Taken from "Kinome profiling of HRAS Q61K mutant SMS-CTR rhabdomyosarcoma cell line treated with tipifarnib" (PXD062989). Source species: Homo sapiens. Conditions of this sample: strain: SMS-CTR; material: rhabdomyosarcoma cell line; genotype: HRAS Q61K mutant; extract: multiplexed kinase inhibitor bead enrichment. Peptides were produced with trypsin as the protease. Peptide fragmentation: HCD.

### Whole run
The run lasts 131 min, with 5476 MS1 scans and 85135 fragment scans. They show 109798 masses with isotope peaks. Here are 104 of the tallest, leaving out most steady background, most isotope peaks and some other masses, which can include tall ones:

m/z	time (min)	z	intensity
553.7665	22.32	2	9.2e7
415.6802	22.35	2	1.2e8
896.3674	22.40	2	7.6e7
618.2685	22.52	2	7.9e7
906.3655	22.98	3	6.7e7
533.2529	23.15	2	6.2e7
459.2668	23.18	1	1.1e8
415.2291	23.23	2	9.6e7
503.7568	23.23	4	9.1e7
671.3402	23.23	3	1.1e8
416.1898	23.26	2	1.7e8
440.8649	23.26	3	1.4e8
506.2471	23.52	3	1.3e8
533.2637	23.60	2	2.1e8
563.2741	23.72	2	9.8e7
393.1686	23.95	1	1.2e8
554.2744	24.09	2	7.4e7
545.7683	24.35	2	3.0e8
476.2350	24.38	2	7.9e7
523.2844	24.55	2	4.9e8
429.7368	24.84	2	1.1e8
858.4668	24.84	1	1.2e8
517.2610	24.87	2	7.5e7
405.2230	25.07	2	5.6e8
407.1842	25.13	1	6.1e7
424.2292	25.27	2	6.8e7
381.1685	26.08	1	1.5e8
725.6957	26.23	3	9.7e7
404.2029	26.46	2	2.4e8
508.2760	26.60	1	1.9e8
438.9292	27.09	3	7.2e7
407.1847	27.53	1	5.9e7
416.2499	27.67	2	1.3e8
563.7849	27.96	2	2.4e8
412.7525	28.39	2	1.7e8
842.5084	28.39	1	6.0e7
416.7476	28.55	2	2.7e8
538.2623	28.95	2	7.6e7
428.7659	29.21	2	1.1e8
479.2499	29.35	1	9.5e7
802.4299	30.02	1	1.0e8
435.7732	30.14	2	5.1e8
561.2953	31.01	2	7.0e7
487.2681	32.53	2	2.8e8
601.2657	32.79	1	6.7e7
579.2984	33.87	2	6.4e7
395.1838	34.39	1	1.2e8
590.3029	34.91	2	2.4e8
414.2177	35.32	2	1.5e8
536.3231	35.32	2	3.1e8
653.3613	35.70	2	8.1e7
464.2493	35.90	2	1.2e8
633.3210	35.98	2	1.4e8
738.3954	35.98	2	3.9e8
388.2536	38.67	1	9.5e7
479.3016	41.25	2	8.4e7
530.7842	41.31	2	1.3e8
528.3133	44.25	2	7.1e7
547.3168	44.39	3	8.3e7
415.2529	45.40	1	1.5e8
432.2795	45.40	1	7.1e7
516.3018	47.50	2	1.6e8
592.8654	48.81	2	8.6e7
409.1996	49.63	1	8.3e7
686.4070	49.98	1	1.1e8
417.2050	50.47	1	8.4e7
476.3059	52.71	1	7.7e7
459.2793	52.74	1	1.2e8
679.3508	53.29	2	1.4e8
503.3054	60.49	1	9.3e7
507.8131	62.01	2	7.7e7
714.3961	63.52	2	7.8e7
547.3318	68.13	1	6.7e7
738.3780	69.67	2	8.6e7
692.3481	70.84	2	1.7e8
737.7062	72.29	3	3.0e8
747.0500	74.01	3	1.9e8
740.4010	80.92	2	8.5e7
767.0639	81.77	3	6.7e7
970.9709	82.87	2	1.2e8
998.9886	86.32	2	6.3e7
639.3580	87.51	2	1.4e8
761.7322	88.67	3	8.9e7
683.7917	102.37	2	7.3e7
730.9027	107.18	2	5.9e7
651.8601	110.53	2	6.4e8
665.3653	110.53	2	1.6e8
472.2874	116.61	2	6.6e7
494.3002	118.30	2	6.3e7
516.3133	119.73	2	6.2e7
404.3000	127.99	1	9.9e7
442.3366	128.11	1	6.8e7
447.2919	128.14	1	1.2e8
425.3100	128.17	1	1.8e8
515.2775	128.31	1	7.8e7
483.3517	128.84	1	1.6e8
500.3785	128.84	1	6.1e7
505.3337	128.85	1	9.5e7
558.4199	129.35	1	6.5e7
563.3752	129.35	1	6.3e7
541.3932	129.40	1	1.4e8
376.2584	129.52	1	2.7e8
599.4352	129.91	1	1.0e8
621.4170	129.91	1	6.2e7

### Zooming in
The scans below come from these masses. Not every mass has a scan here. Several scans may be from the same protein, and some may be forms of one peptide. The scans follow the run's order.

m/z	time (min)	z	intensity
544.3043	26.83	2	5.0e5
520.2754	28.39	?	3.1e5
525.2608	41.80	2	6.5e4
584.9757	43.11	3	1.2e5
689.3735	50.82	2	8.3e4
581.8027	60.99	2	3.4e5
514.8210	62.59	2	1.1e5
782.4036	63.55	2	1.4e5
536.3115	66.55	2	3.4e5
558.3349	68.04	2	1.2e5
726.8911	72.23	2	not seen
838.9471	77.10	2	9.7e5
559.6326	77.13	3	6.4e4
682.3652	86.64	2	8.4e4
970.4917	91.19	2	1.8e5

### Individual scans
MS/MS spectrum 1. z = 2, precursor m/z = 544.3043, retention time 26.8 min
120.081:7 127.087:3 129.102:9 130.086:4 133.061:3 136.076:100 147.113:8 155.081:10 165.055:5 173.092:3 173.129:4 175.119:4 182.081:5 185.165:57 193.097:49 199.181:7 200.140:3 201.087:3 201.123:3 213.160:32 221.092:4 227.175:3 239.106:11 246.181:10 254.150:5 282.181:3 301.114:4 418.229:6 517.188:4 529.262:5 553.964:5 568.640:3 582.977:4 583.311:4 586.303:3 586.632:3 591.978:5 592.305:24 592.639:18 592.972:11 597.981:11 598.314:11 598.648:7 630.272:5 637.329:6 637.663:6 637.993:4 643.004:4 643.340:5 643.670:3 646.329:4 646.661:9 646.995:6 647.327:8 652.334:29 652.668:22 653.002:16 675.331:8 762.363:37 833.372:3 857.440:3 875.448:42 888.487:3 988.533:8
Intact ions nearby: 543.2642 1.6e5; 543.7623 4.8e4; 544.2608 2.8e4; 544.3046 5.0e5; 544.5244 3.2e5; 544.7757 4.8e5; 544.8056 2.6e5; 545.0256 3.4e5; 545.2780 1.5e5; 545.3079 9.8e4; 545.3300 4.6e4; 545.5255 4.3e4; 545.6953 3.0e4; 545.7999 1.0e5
Best candidate: VLLSEQGDVK, probability 99%
Source protein: Serine/threonine-protein kinase 26 (STK26, Q9P289) (or a close relative)
Annotation:
129.102	y1-18
130.086	y1-17
147.113	y1
185.165	a2
213.160	b2
246.181	y2
301.114	int. QGD
418.229	y4
529.262	y5-17
675.331	y6
762.363	y7
857.440	y8-18
875.448	y8
988.533	y9

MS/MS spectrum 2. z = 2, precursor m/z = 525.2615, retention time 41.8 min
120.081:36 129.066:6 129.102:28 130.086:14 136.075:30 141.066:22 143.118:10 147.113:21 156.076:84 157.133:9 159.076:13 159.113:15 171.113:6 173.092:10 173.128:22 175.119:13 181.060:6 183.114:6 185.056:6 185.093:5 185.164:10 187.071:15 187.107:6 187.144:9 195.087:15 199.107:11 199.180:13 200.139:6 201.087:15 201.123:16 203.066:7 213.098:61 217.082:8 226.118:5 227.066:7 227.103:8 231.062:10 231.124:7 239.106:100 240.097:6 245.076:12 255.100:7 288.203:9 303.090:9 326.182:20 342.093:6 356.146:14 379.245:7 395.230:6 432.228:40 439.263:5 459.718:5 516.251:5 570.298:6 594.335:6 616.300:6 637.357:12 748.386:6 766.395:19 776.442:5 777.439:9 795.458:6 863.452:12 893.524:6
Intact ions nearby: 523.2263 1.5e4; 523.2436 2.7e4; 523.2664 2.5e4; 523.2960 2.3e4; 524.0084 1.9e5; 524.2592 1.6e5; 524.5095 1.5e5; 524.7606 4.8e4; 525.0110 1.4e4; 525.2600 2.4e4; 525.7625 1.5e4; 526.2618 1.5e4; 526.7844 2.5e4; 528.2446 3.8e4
Best candidate: ADPEELFTK, probability 99%
Source protein: Serine/threonine-protein kinase 26 (STK26, Q9P289) (or a close relative)
Annotation:
120.081	Imm-F
129.102	y1-18
130.086	y1-17
147.113	y1
159.076	a2
187.071	b2
356.146	int. PEE
395.230	y3
432.228	y7^2
516.251	precursor-18^2
616.300	int. PEELF
637.357	y5
748.386	y6-18
766.395	y6
863.452	y7

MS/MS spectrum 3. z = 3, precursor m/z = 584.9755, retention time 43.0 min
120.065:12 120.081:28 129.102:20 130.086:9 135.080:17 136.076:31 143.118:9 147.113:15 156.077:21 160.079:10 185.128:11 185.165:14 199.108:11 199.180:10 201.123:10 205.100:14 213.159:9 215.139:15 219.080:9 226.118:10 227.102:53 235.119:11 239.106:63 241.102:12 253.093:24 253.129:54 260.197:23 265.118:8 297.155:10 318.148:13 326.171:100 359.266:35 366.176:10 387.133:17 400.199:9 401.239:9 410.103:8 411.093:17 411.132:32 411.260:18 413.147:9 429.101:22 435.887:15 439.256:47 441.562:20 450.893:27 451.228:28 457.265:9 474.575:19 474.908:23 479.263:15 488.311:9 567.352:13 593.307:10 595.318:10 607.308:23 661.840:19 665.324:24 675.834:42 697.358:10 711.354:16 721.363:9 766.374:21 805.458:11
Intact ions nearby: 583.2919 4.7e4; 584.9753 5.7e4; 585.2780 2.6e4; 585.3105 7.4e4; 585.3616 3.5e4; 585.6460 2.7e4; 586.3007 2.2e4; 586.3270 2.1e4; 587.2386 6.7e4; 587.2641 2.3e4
Best candidate: HDLINQLQHNHALVT, probability 99%
Source protein: Ubiquitin carboxyl-terminal hydrolase 9X (USP9X, Q93008)
Annotation:
120.065	y1
201.123	y2-18
253.093	b2
297.155	b5^2
366.176	b3
479.263	b4
593.307	b5
607.308	b10^2
675.834	b11^2
711.354	b12^2
721.363	b6

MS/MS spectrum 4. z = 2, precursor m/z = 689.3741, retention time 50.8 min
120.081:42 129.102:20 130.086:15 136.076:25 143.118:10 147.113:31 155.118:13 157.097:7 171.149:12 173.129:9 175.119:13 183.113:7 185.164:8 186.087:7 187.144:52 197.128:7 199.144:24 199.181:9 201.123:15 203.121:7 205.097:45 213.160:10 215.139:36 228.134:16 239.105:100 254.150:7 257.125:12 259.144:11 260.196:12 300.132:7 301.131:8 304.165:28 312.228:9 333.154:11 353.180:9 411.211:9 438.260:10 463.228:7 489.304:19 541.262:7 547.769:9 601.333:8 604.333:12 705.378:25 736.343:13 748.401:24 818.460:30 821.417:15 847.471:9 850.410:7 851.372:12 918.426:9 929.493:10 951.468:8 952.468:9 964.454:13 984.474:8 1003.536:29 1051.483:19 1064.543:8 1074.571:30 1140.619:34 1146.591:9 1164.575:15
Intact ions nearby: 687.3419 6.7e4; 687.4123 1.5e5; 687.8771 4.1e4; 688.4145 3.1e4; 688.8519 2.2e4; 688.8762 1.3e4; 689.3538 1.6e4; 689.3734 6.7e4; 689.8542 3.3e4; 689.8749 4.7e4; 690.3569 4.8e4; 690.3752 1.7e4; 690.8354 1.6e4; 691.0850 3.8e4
Best candidate: FGVAGQLTDTQIK, probability 99%
Source protein: Serine/threonine-protein kinase 26 (STK26, Q9P289) (or a close relative)
Annotation:
120.081	Imm-F
129.102	y1-18
130.086	y1-17
147.113	y1
205.097	b2
228.134	int. GVA
257.125	int. AGQ
260.196	y2
304.165	b3
489.304	y4
604.333	y5
705.378	y6
818.460	y7
929.493	y8-17
1003.536	y9
1074.571	y10

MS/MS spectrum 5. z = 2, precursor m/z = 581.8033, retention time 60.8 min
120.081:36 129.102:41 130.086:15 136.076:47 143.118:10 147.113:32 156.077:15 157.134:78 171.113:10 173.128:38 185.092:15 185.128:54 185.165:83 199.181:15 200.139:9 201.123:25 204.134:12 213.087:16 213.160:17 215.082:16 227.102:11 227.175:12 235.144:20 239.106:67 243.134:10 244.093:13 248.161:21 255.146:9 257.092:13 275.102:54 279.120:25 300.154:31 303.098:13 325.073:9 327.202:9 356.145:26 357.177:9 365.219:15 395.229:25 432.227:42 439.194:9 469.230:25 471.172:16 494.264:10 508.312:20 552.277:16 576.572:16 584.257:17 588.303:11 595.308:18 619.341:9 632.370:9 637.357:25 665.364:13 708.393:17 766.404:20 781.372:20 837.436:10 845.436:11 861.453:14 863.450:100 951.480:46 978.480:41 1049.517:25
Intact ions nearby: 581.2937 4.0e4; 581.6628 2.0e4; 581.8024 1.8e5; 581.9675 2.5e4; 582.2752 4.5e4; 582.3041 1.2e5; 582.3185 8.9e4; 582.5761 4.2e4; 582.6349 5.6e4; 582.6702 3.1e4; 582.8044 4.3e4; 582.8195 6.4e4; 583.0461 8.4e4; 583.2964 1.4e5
Compared with scan 2, the neutral mass is about 113.08 Da heavier. The peaks in common include scan 2's y1, y3, y5, y6, y7 and y7^2. Shifted by that mass: that scan's b2 to 300.154 (b3 here).
Best candidate: IADPEELFTK, probability 99%
Source protein: Serine/threonine-protein kinase 26 (STK26, Q9P289)
Annotation:
120.081	Imm-F
129.102	y1-18
130.086	y1-17
147.113	y1
157.134	a2
185.128	b2
248.161	y2
300.154	b3
356.145	int. PEE
395.229	y3
432.227	y7^2
469.230	int. PEEL
471.172	int. DPEE
508.312	y4
619.341	y5-18
637.357	y5
766.404	y6
845.436	y7-18
863.450	y7
978.480	y8
1049.517	y9

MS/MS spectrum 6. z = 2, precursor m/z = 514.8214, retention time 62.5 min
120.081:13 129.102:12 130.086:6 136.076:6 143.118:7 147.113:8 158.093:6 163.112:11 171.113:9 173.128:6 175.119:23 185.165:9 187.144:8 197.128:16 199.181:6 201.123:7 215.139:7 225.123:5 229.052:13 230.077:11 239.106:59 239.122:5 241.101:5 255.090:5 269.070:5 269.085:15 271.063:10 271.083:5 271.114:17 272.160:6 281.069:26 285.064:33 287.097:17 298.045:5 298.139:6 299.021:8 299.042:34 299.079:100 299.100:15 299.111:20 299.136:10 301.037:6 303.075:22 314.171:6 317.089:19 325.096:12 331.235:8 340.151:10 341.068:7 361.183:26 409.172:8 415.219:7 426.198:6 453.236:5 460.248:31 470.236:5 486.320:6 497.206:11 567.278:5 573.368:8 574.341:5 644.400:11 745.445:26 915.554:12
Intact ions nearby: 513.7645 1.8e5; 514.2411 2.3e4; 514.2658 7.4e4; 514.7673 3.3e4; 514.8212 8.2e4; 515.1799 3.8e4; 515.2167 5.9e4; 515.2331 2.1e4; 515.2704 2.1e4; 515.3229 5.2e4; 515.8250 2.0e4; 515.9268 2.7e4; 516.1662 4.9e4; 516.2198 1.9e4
Best candidate: LGITAIELAK, probability 90%
Source protein: Serine/threonine-protein kinase 26 (STK26, Q9P289) (or a close relative)
Annotation:
129.102	y1-18
130.086	y1-17
143.118	a2
147.113	y1
171.113	b2
201.123	y2-17
331.235	y3
573.368	y5
644.400	y6
745.445	y7
915.554	y9

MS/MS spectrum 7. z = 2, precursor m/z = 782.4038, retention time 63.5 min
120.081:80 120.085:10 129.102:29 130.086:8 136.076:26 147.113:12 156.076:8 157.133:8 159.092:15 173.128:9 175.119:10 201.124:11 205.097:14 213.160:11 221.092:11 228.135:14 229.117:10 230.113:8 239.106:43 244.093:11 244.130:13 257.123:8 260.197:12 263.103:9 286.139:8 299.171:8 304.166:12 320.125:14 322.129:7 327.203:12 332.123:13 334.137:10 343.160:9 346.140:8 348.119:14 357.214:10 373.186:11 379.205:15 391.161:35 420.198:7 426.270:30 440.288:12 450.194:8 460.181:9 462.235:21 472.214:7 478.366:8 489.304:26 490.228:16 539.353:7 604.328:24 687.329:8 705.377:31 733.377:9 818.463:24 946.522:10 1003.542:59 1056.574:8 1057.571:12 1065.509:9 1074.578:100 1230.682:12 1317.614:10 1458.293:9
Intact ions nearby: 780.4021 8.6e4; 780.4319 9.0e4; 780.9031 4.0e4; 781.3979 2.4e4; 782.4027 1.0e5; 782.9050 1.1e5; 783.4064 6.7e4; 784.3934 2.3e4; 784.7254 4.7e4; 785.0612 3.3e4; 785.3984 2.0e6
Against scan 4, this peptide measures about 186.06 Da heavier. Shared peaks include that scan's y1, y2, y4, y5, y6, y7, y9 and y10. Moved by the same mass: that scan's b2 to 391.161 (b4 here), b3 to 490.228 (b5 here).
Best candidate: ADFGVAGQLTDTQIK, probability 99%
Source protein: Serine/threonine-protein kinase 26 (STK26, Q9P289) (or a close relative)
Annotation:
120.081	Imm-F
129.102	y1-18
130.086	y1-17
147.113	y1
205.097	int. FG
228.135	int. GVA
230.113	int. TQ
257.123	int. AGQ
260.197	y2
263.103	int. DF
299.171	int. GQL
304.166	int. FGV
320.125	int. DFG
334.137	b3
391.161	b4
462.235	a5
472.214	b5-18
489.304	y4
490.228	b5
604.328	y5
705.377	y6
818.463	y7
946.522	y8
1003.542	y9
1056.574	y10-18
1074.578	y10
1230.682	y12

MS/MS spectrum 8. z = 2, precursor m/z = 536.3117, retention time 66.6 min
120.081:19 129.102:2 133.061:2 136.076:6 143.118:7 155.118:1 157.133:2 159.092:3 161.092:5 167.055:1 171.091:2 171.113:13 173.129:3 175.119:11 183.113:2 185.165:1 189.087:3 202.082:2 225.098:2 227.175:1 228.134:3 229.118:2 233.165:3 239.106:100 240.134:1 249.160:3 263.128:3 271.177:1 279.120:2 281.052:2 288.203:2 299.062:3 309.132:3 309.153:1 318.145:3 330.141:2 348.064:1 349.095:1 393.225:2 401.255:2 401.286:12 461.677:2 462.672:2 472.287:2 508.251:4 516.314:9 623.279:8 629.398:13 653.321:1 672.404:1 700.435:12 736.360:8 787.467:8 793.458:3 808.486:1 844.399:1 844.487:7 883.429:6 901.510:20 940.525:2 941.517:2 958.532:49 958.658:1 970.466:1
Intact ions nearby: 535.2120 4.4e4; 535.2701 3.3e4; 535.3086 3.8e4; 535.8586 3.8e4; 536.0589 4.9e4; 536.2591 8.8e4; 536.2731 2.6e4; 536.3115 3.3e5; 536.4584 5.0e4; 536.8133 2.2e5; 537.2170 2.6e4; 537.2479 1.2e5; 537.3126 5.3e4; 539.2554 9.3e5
Best candidate: LGGGSALDLLR, probability 99%
Source protein: Serine/threonine-protein kinase 26 (STK26, Q9P289)
Annotation:
143.118	a2
171.113	b2
175.119	y1
202.082	int. GGS
227.175	int. LL
228.134	b3
229.118	int. LD
271.177	y2-17
288.203	y2
401.286	y3
516.314	y4
629.398	y5
653.321	b8-18
700.435	y6
787.467	y7
844.487	y8
901.510	y9
940.525	y10-18
958.532	y10

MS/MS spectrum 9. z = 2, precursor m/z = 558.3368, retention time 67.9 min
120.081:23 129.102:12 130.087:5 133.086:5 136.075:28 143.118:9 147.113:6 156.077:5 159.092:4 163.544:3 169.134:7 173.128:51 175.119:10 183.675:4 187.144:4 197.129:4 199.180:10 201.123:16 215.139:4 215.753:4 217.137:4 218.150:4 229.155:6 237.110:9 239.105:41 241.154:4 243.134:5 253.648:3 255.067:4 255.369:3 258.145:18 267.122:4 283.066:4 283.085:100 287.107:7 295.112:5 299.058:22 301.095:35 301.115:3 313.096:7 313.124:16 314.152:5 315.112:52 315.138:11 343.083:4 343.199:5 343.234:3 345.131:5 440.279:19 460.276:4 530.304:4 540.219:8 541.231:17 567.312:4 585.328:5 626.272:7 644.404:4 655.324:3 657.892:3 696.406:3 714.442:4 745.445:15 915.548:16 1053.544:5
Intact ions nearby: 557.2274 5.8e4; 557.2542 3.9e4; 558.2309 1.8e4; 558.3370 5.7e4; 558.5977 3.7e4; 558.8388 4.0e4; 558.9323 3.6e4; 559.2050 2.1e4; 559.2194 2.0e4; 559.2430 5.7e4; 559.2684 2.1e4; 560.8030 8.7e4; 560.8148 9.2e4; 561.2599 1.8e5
Relative to scan 6, the neutral mass is about 87.03 Da heavier. Shared peaks include that scan's y1, y6, y7 and y9. Moved by the same mass: that scan's b2 to 258.145 (b3 here).
Best candidate: SLGITAIELAK, probability 90%
Source protein: Serine/threonine-protein kinase 26 (STK26, Q9P289) (or a close relative)
Annotation:
129.102	y1-18
130.087	y1-17
147.113	y1
173.128	a2
201.123	b2
218.150	y2
258.145	b3
460.276	y4
644.404	y6
745.445	y7
915.548	y9

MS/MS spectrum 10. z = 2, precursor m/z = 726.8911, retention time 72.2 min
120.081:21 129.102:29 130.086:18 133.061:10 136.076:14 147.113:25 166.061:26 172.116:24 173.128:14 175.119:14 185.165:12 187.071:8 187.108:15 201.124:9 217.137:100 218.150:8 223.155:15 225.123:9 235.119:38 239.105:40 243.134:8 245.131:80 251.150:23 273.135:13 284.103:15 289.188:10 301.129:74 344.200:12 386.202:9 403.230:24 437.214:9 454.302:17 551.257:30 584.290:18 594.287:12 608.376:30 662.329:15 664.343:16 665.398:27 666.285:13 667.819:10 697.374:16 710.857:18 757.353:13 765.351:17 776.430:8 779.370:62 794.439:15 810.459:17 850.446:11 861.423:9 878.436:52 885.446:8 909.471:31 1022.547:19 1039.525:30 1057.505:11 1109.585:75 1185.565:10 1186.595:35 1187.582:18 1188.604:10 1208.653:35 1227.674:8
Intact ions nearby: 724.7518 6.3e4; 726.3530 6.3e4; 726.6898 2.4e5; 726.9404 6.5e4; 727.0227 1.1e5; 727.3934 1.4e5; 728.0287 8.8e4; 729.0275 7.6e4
Best candidate: MLVSLDEGPGPPIK, probability 99%
Source protein: Ubiquitin carboxyl-terminal hydrolase 9X (USP9X, Q93008) (or a close relative)
Annotation:
129.102	y1-18
130.086	y1-17
147.113	y1
217.137	a2
245.131	b2
344.200	b3
454.302	y4
608.376	y6
665.398	y7
776.430	y8-18
794.439	y8
909.471	y9
1022.547	y10
1109.585	y11
1208.653	y12

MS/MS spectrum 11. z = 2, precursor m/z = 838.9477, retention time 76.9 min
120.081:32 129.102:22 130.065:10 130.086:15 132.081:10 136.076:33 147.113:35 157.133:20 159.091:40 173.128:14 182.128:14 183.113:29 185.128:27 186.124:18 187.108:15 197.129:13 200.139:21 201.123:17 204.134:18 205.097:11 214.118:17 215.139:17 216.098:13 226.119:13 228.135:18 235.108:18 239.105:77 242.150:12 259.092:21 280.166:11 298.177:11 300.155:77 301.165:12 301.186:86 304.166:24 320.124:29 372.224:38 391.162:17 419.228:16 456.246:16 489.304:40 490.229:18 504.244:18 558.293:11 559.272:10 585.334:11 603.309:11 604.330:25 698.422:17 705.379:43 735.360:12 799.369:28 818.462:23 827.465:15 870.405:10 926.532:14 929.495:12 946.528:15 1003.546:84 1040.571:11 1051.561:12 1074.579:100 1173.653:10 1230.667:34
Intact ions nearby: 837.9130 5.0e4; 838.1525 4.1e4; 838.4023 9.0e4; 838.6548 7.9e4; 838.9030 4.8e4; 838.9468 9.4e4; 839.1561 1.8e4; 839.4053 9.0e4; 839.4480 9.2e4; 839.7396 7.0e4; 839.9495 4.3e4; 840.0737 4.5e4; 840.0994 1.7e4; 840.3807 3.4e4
Against scan 7, this peptide measures about 113.09 Da heavier. The peaks in common include scan 7's y4, y5, y6, y7, y8, y9, y10 and y12. Shifted by that mass: scan 7's b4 to 504.244 (b5 here), b5 to 603.309 (b6 here).
Best candidate: LADFGVAGQLTDTQIK, probability 99%
Source protein: Serine/threonine-protein kinase 26 (STK26, Q9P289) (or a close relative)
Annotation:
120.081	Imm-F
129.102	y1-18
130.086	y1-17
147.113	y1
157.133	a2
185.128	b2
197.129	int. LT-18
205.097	int. FG
215.139	int. LT
228.135	int. GVA
242.150	int. QL
300.155	b3
304.166	int. FGV
320.124	int. DFG
391.162	int. ADFG
489.304	y4
504.244	b5
603.309	b6
604.330	y5
705.379	y6
818.462	y7
929.495	y8-17
946.528	y8
1003.546	y9
1074.579	y10
1173.653	y11
1230.667	y12
Likely interfering peptide: EEMSQLTGQNSGDVNVEINVAPGK, charge 3, m/z 839.40; its peaks: y2 204.134, b2 259.092, y3 301.186, y4 372.224, y6 585.334, y7 698.422, y8 827.465, y9 926.532, y10 1040.571

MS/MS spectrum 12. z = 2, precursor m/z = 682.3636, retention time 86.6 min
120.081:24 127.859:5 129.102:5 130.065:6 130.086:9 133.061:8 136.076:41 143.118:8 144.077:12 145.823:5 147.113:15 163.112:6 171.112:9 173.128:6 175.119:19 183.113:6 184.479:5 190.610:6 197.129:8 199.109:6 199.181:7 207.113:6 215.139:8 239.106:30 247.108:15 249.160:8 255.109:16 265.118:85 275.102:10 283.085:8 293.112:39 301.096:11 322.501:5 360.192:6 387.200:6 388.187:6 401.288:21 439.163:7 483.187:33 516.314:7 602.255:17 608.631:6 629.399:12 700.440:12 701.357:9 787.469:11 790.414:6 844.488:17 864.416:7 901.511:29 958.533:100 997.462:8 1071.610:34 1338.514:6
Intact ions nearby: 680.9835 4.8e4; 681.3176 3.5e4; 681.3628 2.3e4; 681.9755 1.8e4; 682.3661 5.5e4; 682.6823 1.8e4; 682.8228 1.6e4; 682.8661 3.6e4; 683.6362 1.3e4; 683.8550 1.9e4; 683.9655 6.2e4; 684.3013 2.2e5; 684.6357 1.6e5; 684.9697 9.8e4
Against scan 8, this peptide measures about 292.10 Da heavier. The peaks in common include that scan's y3, y4, y5, y6, y7, y8, y9 and y10.
Best candidate: EYLGGGSALDLLR, probability 99%
Source protein: Serine/threonine-protein kinase 26 (STK26, Q9P289)
Annotation:
136.076	Imm-Y
143.118	int. LG-28
171.112	int. LG
175.119	y1
265.118	a2
275.102	b2-18
293.112	b2
388.187	b3-18
401.288	y3
516.314	y4
629.399	y5
700.440	y6
787.469	y7
844.488	y8
901.511	y9
958.533	y10
1071.610	y11

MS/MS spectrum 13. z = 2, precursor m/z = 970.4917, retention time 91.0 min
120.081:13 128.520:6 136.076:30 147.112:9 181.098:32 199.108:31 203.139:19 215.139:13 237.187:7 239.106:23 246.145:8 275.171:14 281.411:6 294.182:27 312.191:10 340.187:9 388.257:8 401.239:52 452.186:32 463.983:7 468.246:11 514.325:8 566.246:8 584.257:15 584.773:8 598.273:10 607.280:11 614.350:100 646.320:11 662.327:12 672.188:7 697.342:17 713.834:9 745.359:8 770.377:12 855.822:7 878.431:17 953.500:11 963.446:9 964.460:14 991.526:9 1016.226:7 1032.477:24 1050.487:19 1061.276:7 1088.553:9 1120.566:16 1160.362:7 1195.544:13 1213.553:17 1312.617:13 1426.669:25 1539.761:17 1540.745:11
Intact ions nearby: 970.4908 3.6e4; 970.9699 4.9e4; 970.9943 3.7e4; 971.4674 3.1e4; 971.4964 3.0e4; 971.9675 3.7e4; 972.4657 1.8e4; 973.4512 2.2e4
Best candidate: ADHQPLTEASYVNLPTIA, probability 99%
Source protein: Small ribosomal subunit protein uS2B (RPSA2, A0A8I5KQE6) (or a close relative)
Annotation:
136.076	Imm-Y
203.139	y2
294.182	int. PLT-18
312.191	int. PLT
401.239	y4
452.186	b4
514.325	y5
598.273	b11-18^2
607.280	b11^2
662.327	b6
713.834	b13^2
745.359	b7-18
770.377	b14^2
963.446	b9
1032.477	b10-18
1050.487	b10
1195.544	b11-18
1213.553	b11
1312.617	b12
1426.669	b13
1539.761	b14

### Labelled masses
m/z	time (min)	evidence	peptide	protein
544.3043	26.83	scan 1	VLLSEQGDVK	STK26 (or a close relative)
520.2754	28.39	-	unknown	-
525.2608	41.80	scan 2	ADPEELFTK	STK26 (or a close relative)
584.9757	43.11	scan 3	HDLINQLQHNHALVT	USP9X
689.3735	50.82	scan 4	FGVAGQLTDTQIK	STK26 (or a close relative)
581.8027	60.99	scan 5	IADPEELFTK	STK26
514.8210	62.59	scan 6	LGITAIELAK	STK26 (or a close relative)
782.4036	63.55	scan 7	ADFGVAGQLTDTQIK	STK26 (or a close relative)
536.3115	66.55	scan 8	LGGGSALDLLR	STK26
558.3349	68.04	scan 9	SLGITAIELAK	STK26 (or a close relative)
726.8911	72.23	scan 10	MLVSLDEGPGPPIK	USP9X (or a close relative)
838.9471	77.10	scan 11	LADFGVAGQLTDTQIK	STK26 (or a close relative)
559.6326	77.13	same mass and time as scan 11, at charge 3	LADFGVAGQLTDTQIK	STK26 (or a close relative)
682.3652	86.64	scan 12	EYLGGGSALDLLR	STK26
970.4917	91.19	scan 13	ADHQPLTEASYVNLPTIA	RPSA2 (or a close relative)

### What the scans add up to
- Scans 1, 2, 4, 5, 6, 7, 8, 9, 11 and 12: 10 peptides of Serine/threonine-protein kinase 26 (STK26, Q9P289). These scans cover residues 17-26, 100-112, 150-175 and 204-214 of its 416 residues. 7 of the peptides could also come from a close relative.
- Scans 3 and 10: 2 peptides of Ubiquitin carboxyl-terminal hydrolase 9X (USP9X, Q93008). These scans cover residues 600-614 and 2206-2219 of its 2554 residues. 1 of the peptides could also come from a close relative.